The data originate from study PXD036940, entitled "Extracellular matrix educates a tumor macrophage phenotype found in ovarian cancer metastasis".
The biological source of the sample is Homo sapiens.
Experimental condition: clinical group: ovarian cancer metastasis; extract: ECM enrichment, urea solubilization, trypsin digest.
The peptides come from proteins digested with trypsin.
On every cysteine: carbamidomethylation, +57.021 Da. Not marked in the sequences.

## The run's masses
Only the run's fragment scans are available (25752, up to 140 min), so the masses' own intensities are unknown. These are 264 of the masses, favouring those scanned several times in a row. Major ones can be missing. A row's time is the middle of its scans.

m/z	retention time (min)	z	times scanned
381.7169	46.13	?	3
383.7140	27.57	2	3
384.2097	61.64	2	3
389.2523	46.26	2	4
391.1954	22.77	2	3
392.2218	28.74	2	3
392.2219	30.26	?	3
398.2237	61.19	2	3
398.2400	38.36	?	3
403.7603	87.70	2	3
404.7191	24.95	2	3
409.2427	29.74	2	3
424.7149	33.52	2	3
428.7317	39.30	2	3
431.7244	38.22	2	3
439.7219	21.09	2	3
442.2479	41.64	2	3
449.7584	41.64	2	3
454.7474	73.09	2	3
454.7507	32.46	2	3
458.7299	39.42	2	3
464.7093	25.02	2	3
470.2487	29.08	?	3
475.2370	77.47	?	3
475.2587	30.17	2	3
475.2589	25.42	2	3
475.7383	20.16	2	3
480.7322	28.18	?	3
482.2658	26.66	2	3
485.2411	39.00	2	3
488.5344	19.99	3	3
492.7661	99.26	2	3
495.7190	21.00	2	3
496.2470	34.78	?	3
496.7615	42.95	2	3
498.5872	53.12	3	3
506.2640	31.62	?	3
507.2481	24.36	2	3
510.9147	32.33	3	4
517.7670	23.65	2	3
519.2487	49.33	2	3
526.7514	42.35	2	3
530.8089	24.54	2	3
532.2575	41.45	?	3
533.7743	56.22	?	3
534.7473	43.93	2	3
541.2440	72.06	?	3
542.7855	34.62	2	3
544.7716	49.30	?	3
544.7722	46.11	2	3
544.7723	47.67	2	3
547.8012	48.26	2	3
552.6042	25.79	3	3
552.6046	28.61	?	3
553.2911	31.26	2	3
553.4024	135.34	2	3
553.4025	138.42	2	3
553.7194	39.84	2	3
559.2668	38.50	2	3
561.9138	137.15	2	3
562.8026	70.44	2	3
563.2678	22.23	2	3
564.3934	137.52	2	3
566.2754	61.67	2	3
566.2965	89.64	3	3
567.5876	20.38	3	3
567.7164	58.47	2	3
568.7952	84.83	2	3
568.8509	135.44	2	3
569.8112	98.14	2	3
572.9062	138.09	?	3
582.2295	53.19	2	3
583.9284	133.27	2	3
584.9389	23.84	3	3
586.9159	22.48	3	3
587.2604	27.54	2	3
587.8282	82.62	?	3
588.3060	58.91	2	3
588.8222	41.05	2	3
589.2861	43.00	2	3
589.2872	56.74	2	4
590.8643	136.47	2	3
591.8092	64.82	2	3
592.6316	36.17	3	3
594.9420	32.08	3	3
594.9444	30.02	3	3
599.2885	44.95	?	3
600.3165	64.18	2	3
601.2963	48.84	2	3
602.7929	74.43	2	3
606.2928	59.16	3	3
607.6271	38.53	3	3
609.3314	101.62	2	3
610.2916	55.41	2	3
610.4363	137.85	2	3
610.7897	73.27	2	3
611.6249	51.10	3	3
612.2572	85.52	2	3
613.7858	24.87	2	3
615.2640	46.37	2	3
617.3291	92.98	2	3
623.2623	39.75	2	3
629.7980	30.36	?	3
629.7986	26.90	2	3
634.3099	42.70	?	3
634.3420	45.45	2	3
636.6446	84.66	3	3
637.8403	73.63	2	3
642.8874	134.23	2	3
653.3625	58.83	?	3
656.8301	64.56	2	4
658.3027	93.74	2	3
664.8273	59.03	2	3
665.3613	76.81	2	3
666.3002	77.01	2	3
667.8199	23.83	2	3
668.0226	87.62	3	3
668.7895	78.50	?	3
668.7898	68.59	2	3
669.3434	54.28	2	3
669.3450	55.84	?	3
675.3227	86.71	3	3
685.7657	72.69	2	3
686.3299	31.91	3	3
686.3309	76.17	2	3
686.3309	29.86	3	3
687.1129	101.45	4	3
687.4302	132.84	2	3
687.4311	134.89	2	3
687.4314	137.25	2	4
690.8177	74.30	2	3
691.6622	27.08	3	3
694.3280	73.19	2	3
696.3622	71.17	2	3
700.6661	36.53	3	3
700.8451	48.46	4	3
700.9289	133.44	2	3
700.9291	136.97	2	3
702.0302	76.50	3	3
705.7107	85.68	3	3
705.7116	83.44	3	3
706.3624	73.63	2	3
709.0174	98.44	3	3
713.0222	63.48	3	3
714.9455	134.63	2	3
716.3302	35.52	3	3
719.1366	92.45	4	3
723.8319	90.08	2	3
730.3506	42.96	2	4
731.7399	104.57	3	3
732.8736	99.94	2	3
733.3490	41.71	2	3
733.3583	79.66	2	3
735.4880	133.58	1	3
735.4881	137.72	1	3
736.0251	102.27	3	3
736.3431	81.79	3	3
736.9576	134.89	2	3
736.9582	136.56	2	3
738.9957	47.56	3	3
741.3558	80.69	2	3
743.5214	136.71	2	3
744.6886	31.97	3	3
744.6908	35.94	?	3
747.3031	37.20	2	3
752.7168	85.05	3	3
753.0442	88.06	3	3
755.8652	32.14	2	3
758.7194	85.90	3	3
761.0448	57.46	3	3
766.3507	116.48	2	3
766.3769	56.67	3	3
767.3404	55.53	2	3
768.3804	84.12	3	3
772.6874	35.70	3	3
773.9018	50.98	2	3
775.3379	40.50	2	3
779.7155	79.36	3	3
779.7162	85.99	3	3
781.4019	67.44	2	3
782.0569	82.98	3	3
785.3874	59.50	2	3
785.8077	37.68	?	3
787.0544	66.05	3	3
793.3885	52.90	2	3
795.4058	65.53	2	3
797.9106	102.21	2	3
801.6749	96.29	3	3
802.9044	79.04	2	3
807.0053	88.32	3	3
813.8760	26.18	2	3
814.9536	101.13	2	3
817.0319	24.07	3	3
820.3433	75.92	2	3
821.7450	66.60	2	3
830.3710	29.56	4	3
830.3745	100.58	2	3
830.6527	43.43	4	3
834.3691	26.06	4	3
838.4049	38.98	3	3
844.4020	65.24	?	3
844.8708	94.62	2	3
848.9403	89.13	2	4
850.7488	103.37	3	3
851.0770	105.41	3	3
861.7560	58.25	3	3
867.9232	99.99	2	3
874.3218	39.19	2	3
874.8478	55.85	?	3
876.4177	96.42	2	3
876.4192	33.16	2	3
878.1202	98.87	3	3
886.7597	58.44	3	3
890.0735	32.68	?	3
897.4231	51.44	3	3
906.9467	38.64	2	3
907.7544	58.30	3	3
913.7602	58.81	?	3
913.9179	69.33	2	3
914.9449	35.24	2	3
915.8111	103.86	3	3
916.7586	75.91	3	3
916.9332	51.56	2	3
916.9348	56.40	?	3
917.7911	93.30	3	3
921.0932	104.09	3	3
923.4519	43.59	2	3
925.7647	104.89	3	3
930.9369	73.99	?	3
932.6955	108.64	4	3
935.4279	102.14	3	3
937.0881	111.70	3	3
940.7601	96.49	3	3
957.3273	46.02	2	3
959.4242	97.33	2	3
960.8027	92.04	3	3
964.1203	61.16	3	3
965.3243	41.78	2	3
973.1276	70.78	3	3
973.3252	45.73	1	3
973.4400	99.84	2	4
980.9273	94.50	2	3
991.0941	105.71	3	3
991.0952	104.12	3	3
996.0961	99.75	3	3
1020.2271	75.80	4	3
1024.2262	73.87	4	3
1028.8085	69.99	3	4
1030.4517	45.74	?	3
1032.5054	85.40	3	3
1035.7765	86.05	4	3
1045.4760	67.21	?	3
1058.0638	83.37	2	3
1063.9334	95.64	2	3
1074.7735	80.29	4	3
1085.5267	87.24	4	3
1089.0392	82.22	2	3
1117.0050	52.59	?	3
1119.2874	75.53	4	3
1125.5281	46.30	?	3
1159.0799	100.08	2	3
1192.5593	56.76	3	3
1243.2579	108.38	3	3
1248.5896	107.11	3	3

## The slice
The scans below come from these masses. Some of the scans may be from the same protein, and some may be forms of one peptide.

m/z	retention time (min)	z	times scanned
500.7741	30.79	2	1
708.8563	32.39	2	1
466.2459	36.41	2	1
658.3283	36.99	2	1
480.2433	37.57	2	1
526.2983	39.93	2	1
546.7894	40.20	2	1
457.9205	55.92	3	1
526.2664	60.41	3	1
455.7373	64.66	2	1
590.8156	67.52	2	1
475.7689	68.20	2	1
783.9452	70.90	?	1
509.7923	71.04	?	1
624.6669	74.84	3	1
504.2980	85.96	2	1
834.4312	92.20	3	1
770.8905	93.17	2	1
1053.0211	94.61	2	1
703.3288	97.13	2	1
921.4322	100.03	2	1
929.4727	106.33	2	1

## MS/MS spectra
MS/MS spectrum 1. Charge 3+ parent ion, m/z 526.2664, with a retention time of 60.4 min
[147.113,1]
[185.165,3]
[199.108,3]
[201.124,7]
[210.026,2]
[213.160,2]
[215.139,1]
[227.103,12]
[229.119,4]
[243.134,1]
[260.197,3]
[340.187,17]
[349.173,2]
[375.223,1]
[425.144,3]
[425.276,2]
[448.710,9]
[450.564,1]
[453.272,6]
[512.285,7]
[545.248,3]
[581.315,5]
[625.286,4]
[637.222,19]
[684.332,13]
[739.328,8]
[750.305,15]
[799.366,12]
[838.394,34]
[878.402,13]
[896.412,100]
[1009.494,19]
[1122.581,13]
Fragment ions:
* 147.113 = y1
* 260.197 = y2
* 375.223 = y3
* 512.285 = y4
* 684.332 = y6
* 799.366 = y7
* 896.412 = y8
* 448.710 = y8^2
* 1009.494 = y9
* 1122.581 = y10
* 229.119 = b2
* 878.402 = y8-H2O
* 201.124 = a2
* 199.108 = int. EP-CO
* 215.139 = int. EI-CO
* 227.103 = int. EP
* 243.134 = int. EI
* 340.187 = int. PEI
* 425.144 = int. DGDH
* 453.272 = int. PEIL
* 637.222 = int. PDGDHD
Peptide call: VEPEILPDGDHDLK [almost certain]

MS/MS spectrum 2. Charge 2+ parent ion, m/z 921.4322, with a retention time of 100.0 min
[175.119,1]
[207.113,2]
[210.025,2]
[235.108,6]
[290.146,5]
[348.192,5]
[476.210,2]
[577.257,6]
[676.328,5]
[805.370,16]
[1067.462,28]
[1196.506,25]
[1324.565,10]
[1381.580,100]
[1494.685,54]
Fragment ions:
* 175.119 = y1
* 290.146 = y2
* 476.210 = y4
* 577.257 = y5
* 676.328 = y6
* 805.370 = y7
* 1067.462 = y9
* 1196.506 = y10
* 1324.565 = y11
* 1381.580 = y12
* 235.108 = b2
* 348.192 = b3
* 207.113 = a2
Peptide call: SFILGQEFDEVTADDR [almost certain]

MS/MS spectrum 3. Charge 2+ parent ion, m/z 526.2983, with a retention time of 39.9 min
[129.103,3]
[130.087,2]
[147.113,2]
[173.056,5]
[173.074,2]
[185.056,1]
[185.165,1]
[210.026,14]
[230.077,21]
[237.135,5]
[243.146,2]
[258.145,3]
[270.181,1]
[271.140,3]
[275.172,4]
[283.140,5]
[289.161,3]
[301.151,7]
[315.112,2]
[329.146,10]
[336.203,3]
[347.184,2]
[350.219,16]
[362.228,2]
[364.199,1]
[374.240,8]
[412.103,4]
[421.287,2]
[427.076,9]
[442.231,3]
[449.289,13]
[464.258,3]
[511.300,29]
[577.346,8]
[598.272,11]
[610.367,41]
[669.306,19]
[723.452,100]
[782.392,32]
Fragment ions:
* 147.113 = y1
* 275.172 = y2
* 374.240 = y3
* 511.300 = y4
* 610.367 = y5
* 723.452 = y6
* 362.228 = y6^2
* 173.056 = b2
* 230.077 = b3
* 329.146 = b4
* 442.231 = b5
* 129.103 = y1-H2O
* 130.087 = y1-NH3
* 258.145 = y2-NH3
* 301.151 = a4
* 237.135 = int. VH
* 270.181 = int. GVL
* 336.203 = int. VHV
* 350.219 = int. LVH
* 449.289 = int. VLVH
Peptide call: DGGVLVHVQK [almost certain]

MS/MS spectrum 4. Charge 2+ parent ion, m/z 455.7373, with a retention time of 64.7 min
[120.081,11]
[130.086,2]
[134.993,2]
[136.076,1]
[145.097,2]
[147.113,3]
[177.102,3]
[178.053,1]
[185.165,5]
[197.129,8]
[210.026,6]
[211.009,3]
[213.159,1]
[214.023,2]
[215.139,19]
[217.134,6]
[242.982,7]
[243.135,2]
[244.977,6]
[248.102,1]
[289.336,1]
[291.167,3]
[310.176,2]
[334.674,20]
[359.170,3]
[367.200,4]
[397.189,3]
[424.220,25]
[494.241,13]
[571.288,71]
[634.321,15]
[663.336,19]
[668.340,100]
Fragment ions:
* 147.113 = y1
* 310.176 = y2
* 367.200 = y3
* 424.220 = y4
* 571.288 = y5
* 668.340 = y6
* 334.674 = y6^2
* 243.135 = b2
* 130.086 = y1-NH3
* 215.139 = a2
* 359.170 = int. PFGG
* 120.081 = imm. F
* 136.076 = imm. Y
Peptide call: ELPFGGYK [almost certain]

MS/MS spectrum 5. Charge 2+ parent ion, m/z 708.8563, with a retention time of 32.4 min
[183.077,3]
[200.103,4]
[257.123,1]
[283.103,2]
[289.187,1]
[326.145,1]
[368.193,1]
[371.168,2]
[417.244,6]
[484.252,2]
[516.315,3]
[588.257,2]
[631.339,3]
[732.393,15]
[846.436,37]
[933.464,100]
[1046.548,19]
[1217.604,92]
Fragment ions:
* 289.187 = y3
* 417.244 = y4
* 516.315 = y5
* 631.339 = y6
* 732.393 = y7
* 846.436 = y8
* 933.464 = y9
* 1046.548 = y10
* 1217.604 = y12
* 200.103 = b2
* 257.123 = b3
* 371.168 = b4
* 484.252 = b5
* 183.077 = b2-NH3
Peptide call: AQGNLSNTDVQAAK [almost certain]

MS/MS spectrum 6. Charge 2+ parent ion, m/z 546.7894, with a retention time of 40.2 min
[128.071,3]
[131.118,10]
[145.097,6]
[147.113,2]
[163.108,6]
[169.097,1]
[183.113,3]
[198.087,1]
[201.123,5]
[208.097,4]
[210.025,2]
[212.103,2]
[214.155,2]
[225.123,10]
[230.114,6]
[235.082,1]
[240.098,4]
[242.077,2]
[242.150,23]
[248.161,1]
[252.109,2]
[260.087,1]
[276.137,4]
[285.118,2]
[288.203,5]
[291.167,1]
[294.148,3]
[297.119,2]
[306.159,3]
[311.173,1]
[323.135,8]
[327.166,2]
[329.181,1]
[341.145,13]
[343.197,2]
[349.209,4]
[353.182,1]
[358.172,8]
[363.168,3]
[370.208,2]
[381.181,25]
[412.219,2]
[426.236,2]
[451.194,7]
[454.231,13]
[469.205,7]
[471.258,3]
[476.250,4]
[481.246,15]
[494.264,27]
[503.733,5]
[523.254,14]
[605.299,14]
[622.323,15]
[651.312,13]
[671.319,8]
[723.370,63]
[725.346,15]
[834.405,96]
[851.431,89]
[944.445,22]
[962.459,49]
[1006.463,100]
Fragment ions:
* 147.113 = y1
* 294.148 = y2
* 381.181 = y3
* 494.264 = y4
* 622.323 = y5
* 723.370 = y6
* 851.431 = y7
* 242.150 = b2
* 370.208 = b3
* 471.258 = b4
* 276.137 = y2-H2O
* 363.168 = y3-H2O
* 476.250 = y4-H2O
* 605.299 = y5-NH3
* 834.405 = y7-NH3
* 962.459 = y8-NH3
* 481.246 = y8-H2O^2
* 225.123 = b2-NH3
* 353.182 = b3-NH3
* 454.231 = b4-NH3
* 214.155 = a2
* 183.113 = int. LS-H2O
* 201.123 = int. LS
* 212.103 = int. QT-H2O
* 230.114 = int. QT
* 311.173 = int. QLS-H2O
* 329.181 = int. QLS
* 343.197 = int. TQL
* 358.172 = int. QQT
Peptide call: LQQTQLSM[Oxidation]K [almost certain]

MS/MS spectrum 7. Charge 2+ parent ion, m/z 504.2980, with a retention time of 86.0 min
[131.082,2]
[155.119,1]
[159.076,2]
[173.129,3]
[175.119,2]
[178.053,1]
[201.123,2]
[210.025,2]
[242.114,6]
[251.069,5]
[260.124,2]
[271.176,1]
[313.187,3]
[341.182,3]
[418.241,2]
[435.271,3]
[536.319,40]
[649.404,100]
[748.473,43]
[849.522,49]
Fragment ions:
* 175.119 = y1
* 435.271 = y3
* 536.319 = y4
* 649.404 = y5
* 748.473 = y6
* 849.522 = y7
* 159.076 = b2
* 260.124 = b3
* 271.176 = y2-NH3
* 418.241 = y3-NH3
* 242.114 = b3-H2O
* 341.182 = b4-H2O
* 131.082 = a2
* 173.129 = int. TV-CO
* 201.123 = int. TV
Peptide call: SATVLTFLR [almost certain]

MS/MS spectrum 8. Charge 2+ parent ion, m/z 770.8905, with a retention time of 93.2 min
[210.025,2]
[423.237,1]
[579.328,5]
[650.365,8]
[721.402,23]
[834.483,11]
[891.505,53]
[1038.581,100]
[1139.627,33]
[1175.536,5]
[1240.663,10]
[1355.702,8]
Fragment ions:
* 423.237 = y3
* 579.328 = y5
* 650.365 = y6
* 721.402 = y7
* 834.483 = y8
* 891.505 = y9
* 1038.581 = y10
* 1139.627 = y11
* 1240.663 = y12
* 1355.702 = y13
Peptide call: ANDTTFGLAAGVFTR [almost certain]

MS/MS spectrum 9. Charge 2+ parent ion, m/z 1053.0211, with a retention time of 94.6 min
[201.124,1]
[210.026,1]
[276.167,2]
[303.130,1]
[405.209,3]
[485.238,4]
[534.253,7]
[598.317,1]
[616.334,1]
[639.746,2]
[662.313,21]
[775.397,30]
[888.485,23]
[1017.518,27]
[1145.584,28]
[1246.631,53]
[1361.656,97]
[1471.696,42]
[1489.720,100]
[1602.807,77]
Fragment ions:
* 276.167 = y2
* 405.209 = y3
* 534.253 = y4
* 662.313 = y5
* 775.397 = y6
* 888.485 = y7
* 1017.518 = y8
* 1145.584 = y9
* 1246.631 = y10
* 1361.656 = y11
* 1489.720 = y12
* 1602.807 = y13
* 201.124 = b2
* 616.334 = b6
* 1471.696 = y12-H2O
* 485.238 = b5-H2O
* 598.317 = b6-H2O
* 303.130 = int. SSQ
Peptide call: SLSSQLQDTQELLQEETR [almost certain]

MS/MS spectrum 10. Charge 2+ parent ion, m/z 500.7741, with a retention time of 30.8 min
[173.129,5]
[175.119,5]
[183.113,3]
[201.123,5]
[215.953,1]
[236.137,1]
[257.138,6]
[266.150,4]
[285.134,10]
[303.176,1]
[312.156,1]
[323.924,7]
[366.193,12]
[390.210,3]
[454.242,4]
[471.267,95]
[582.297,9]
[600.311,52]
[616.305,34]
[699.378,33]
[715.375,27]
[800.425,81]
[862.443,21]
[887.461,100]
Fragment ions:
* 175.119 = y1
* 303.176 = y2
* 471.267 = y4
* 236.137 = y4^2
* 600.311 = y5
* 699.378 = y6
* 800.425 = y7
* 887.461 = y8
* 201.123 = b2
* 454.242 = y4-NH3
* 582.297 = y5-H2O
* 183.113 = b2-H2O
* 173.129 = a2
Peptide call: ISTVEPAQR [almost certain]

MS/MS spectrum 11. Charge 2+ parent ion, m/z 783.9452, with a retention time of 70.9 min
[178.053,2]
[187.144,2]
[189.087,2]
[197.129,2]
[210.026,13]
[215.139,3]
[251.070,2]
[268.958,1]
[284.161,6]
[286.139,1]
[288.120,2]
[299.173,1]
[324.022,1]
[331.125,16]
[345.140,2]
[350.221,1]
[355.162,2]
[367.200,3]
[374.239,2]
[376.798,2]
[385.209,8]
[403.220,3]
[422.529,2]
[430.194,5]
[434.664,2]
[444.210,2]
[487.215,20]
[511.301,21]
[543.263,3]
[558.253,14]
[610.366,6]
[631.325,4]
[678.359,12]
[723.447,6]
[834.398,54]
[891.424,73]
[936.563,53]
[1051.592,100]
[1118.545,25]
Compared with scan 3, the neutral mass is about 515.29 Da heavier. Recurring here: scan 3's y3, y4, y5 and y6.
Fragment ions:
* 374.239 = y3
* 511.301 = y4
* 610.366 = y5
* 723.447 = y6
* 936.563 = y9
* 1051.592 = y10
* 189.087 = b2
* 403.220 = b4
* 631.325 = b6
* 284.161 = b3-H2O
* 385.209 = b4-H2O
* 187.144 = int. TI-CO
* 197.129 = int. TI-H2O
* 215.139 = int. TI
* 286.139 = int. LDG
* 350.221 = int. LVH
Peptide call: STITLDGGVLVHVQK [almost certain]

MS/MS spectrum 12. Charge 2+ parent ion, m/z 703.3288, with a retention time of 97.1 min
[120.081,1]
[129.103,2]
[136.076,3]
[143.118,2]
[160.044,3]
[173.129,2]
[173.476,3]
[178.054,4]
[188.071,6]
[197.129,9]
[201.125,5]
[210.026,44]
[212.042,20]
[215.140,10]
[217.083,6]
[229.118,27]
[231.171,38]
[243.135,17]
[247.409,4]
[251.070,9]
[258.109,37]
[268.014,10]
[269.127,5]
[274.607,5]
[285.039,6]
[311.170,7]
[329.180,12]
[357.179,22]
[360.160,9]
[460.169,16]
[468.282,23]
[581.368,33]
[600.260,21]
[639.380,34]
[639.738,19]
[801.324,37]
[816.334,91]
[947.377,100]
Fragment ions:
* 231.171 = y2
* 258.109 = b3
* 357.179 = b4
* 600.260 = b6
* 816.334 = b8
* 947.377 = b9
* 329.180 = a4
* 201.125 = int. VE-CO
* 215.140 = int. EL-CO
* 217.083 = int. SE
* 229.118 = int. VE
* 243.135 = int. EL
* 360.160 = int. EMV
* 460.169 = int. QDSE
Peptide call: ADAVQDSEMVELV [almost certain]

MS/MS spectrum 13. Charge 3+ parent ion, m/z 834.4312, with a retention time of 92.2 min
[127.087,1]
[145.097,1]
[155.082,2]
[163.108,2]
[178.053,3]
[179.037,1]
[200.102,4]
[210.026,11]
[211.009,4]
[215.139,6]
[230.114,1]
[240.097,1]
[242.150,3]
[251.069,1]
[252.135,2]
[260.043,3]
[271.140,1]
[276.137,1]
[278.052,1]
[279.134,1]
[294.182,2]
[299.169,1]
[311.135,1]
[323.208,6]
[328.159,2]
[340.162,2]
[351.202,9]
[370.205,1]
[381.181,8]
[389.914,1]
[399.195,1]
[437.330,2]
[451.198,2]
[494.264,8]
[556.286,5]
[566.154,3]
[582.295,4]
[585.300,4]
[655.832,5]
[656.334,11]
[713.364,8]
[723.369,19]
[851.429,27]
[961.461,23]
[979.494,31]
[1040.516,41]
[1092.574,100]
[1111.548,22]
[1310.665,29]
Against scan 6, the neutral mass is about 1408.71 Da heavier. The peaks in common include that scan's y3, y4, y6 and y7.
Fragment ions:
* 381.181 = y3
* 494.264 = y4
* 723.369 = y6
* 851.429 = y7
* 979.494 = y8
* 1092.574 = y9
* 155.082 = b2
* 252.135 = b3
* 351.202 = b4
* 585.300 = b6
* 713.364 = b7
* 1040.516 = b10
* 1111.548 = b11
* 1310.665 = b13
* 276.137 = y2-H2O
* 127.087 = a2
* 323.208 = a4
* 200.102 = int. QA
* 230.114 = int. QT
* 242.150 = int. LQ
* 271.140 = int. AQA
* 294.182 = int. PPV
* 299.169 = int. QAV
* 328.159 = int. QQA
Peptide call: GPPVSFQQAQAQAVLQQTQLSM[Oxidation]K [almost certain]

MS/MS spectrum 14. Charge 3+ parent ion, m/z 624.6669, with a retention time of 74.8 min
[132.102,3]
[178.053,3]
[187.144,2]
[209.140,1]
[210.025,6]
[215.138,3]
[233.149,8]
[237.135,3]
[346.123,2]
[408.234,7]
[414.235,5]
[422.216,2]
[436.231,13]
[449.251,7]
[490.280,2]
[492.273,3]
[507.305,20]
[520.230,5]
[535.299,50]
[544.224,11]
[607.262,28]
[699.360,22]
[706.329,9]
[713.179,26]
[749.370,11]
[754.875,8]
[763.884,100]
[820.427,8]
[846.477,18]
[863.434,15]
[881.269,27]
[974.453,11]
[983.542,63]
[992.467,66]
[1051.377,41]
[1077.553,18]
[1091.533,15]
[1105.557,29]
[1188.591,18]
Fragment ions:
* 132.102 = y1
* 233.149 = y2
* 436.231 = b4
* 535.299 = b5
* 846.477 = b8
* 983.542 = b9
* 492.273 = b9^2
* 699.360 = b13^2
* 763.884 = b14^2
* 820.427 = b15^2
* 215.138 = y2-H2O
* 754.875 = b14-H2O^2
* 408.234 = a4
* 507.305 = a5
* 209.140 = int. HV-CO
* 237.135 = int. HV
* 346.123 = int. SEE
* 422.216 = int. GQHV
* 449.251 = int. PTLH
* 544.224 = int. PTSEE
Peptide call: LGQHVPTLHPTSEELTI [almost certain]

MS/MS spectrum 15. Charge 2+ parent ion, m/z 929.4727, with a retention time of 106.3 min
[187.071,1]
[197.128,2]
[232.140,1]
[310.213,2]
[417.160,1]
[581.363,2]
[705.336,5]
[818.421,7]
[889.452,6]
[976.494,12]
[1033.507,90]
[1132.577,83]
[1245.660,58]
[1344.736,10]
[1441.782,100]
Fragment ions:
* 232.140 = y2
* 705.336 = y6
* 818.421 = y7
* 889.452 = y8
* 976.494 = y9
* 1033.507 = y10
* 1132.577 = y11
* 1245.660 = y12
* 1344.736 = y13
* 1441.782 = y14
* 187.071 = b2
* 417.160 = b4
* 197.128 = int. PV
* 310.213 = int. PVI
Peptide call: GEETPVIVGSALCALEGR [almost certain]

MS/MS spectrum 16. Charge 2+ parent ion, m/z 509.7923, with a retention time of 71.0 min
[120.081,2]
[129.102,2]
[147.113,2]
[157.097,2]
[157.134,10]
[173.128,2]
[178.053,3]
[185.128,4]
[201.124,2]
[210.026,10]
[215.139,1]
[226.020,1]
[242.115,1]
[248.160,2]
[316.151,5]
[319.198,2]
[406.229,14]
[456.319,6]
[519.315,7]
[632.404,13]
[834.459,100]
Fragment ions:
* 147.113 = y1
* 248.160 = y2
* 319.198 = y3
* 406.229 = y4
* 519.315 = y5
* 632.404 = y6
* 834.459 = y8
* 185.128 = b2
* 129.102 = y1-H2O
* 157.134 = a2
* 173.128 = int. LS-CO
* 201.124 = int. LS
* 316.151 = int. LSD
Peptide call: ALSDLISATK [almost certain]

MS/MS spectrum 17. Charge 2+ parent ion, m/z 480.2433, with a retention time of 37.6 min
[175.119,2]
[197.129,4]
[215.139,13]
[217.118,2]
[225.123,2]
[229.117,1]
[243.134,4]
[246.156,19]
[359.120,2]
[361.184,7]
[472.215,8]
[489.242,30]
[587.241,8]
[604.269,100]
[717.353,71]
Fragment ions:
* 175.119 = y1
* 246.156 = y2
* 361.184 = y3
* 489.242 = y4
* 604.269 = y5
* 717.353 = y6
* 243.134 = b2
* 472.215 = y4-NH3
* 587.241 = y5-NH3
* 225.123 = b2-H2O
* 215.139 = a2
* 229.117 = int. ID
* 359.120 = int. DQD
Peptide call: ELIDQDAR [almost certain]

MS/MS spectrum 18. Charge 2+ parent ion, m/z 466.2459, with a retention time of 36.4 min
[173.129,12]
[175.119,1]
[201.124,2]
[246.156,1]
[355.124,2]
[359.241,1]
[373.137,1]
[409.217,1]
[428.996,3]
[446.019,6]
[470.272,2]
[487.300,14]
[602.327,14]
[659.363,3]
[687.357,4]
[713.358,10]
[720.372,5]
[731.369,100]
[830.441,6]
Fragment ions:
* 175.119 = y1
* 246.156 = y2
* 359.241 = y3
* 487.300 = y4
* 602.327 = y5
* 731.369 = y6
* 830.441 = y7
* 201.124 = b2
* 470.272 = y4-NH3
* 713.358 = y6-H2O
* 173.129 = a2
* 355.124 = int. EDQ-H2O
* 373.137 = int. EDQ
Peptide call: TVEDQLAR [almost certain]

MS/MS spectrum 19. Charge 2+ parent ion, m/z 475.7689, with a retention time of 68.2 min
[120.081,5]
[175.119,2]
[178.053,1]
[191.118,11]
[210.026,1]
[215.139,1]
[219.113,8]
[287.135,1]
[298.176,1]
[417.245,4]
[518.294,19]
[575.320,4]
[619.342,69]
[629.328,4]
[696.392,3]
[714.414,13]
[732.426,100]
Fragment ions:
* 175.119 = y1
* 417.245 = y3
* 518.294 = y4
* 619.342 = y5
* 732.426 = y6
* 219.113 = b2
* 287.135 = y2-NH3
* 714.414 = y6-H2O
* 191.118 = a2
* 215.139 = int. LT
* 120.081 = imm. F
Peptide call: AFLTTLER [almost certain]

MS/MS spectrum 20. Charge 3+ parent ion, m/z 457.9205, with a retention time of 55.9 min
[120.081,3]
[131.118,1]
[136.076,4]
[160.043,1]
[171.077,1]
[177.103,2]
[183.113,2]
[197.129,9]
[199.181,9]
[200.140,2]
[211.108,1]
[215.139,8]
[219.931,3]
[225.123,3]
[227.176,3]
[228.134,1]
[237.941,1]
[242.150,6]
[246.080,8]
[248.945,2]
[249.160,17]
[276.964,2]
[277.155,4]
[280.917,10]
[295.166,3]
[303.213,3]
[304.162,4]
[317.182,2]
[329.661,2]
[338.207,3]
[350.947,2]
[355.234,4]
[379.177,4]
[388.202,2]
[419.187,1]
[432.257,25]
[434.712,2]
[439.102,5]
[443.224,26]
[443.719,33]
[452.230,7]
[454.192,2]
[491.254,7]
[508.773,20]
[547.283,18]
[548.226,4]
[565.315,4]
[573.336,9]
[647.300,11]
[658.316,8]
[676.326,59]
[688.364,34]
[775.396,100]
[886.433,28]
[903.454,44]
Fragment ions:
* 303.213 = y2
* 432.257 = y3
* 547.283 = y4
* 676.326 = y5
* 775.396 = y6
* 388.202 = y6^2
* 903.454 = y7
* 452.230 = y7^2
* 508.773 = y8^2
* 565.315 = y9^2
* 658.316 = y5-H2O
* 329.661 = y5-H2O^2
* 886.433 = y7-NH3
* 443.224 = y7-H2O^2
* 443.719 = y7-NH3^2
* 225.123 = b2-H2O
* 338.207 = b3-H2O
* 215.139 = a2
* 199.181 = int. IL-CO
* 200.140 = int. QV-CO
* 227.176 = int. IL
* 228.134 = int. QV
* 242.150 = int. LQ
* 355.234 = int. LLQ
Peptide call: EILLQVEDERK [almost certain]

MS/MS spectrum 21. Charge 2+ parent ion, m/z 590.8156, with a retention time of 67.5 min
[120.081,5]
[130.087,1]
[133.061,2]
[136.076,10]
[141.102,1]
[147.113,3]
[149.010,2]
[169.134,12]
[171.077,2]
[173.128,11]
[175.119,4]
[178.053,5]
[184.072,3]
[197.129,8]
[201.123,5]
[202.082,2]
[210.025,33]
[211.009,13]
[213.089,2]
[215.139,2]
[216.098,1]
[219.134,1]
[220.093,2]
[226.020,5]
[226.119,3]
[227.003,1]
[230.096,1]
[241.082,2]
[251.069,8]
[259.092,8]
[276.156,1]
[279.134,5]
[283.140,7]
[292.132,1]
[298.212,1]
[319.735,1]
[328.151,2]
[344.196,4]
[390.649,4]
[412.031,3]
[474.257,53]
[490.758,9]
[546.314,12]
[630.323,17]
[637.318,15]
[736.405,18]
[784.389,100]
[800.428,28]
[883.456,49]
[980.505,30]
Fragment ions:
* 147.113 = y1
* 276.156 = y2
* 474.257 = y4
* 637.318 = y5
* 784.389 = y6
* 883.456 = y7
* 980.505 = y8
* 490.758 = y8^2
* 201.123 = b2
* 130.087 = y1-NH3
* 173.128 = a2
* 169.134 = int. VP-CO
* 197.129 = int. VP
* 328.151 = int. PTE
* 344.196 = int. PVF
* 120.081 = imm. F
* 136.076 = imm. Y
Peptide call: TVPVFYPTEK [almost certain]

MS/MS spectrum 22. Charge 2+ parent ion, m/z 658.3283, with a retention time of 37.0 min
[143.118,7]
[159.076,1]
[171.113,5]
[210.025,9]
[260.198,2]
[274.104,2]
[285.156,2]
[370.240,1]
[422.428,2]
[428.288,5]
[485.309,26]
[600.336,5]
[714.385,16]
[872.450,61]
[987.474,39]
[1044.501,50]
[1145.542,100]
Fragment ions:
* 260.198 = y2
* 428.288 = y4
* 485.309 = y5
* 600.336 = y6
* 714.385 = y7
* 872.450 = y9
* 987.474 = y10
* 1044.501 = y11
* 1145.542 = y12
* 171.113 = b2
* 143.118 = a2
* 159.076 = int. TG
* 274.104 = int. TGD
Peptide call: AVTGDGTNDGPALK [almost certain]

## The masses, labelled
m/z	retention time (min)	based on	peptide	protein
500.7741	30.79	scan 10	ISTVEPAQR	PGM1
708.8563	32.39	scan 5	AQGNLSNTDVQAAK	UQCRC2
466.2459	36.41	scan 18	TVEDQLAR	VDAC1
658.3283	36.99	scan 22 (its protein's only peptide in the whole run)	AVTGDGTNDGPALK	ATP2B4 (or a close relative) (rests on one peptide)
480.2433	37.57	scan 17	ELIDQDAR	ANXA2
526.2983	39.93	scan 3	DGGVLVHVQK	FABP4
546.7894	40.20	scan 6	LQQTQLSM[Oxidation]K	COL5A3
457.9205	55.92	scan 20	EILLQVEDERK	MYH11
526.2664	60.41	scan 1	VEPEILPDGDHDLK	ALDOA (or a close relative)
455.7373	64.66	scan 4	ELPFGGYK	ALDH9A1
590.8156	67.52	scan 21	TVPVFYPTEK	MCAM
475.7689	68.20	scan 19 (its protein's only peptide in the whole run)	AFLTTLER	HSD17B11 (rests on one peptide)
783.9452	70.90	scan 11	STITLDGGVLVHVQK	FABP4
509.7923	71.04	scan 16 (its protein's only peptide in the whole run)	ALSDLISATK	TLN2 (rests on one peptide)
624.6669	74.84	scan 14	LGQHVPTLHPTSEELTI	SAR1A (or a close relative)
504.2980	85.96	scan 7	SATVLTFLR	ACSL1
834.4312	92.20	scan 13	GPPVSFQQAQAQAVLQQTQLSM[Oxidation]K	COL5A3
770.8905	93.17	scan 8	ANDTTFGLAAGVFTR	ALDH9A1
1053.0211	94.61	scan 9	SLSSQLQDTQELLQEETR	MYH11
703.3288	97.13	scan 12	ADAVQDSEMVELV	TUFM
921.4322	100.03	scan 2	SFILGQEFDEVTADDR	FABP4
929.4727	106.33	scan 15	GEETPVIVGSALCALEGR	TUFM

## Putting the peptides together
- Scans 2, 3 and 11: 3 peptides of Fatty acid-binding protein, adipocyte (FABP4, P15090). These scans cover residues 64-79 and 83-97 of its 132 residues.
- Scans 4 and 8: 2 peptides of 4-trimethylaminobutyraldehyde dehydrogenase (ALDH9A1, P49189). These scans cover residues 412-426 and 454-461 of its 494 residues.
- Scans 6 and 13: 2 peptides of Collagen alpha-3(V) chain (COL5A3, P25940). These scans cover residues 456-478 of its 1745 residues.
- Scans 9 and 20: 2 peptides of Myosin-11 (MYH11, P35749). These scans cover residues 1312-1329 and 1853-1863 of its 1972 residues.
- Scans 12 and 15: 2 peptides of Elongation factor Tu, mitochondrial (TUFM, P49411). These scans cover residues 186-198 and 213-230 of its 455 residues.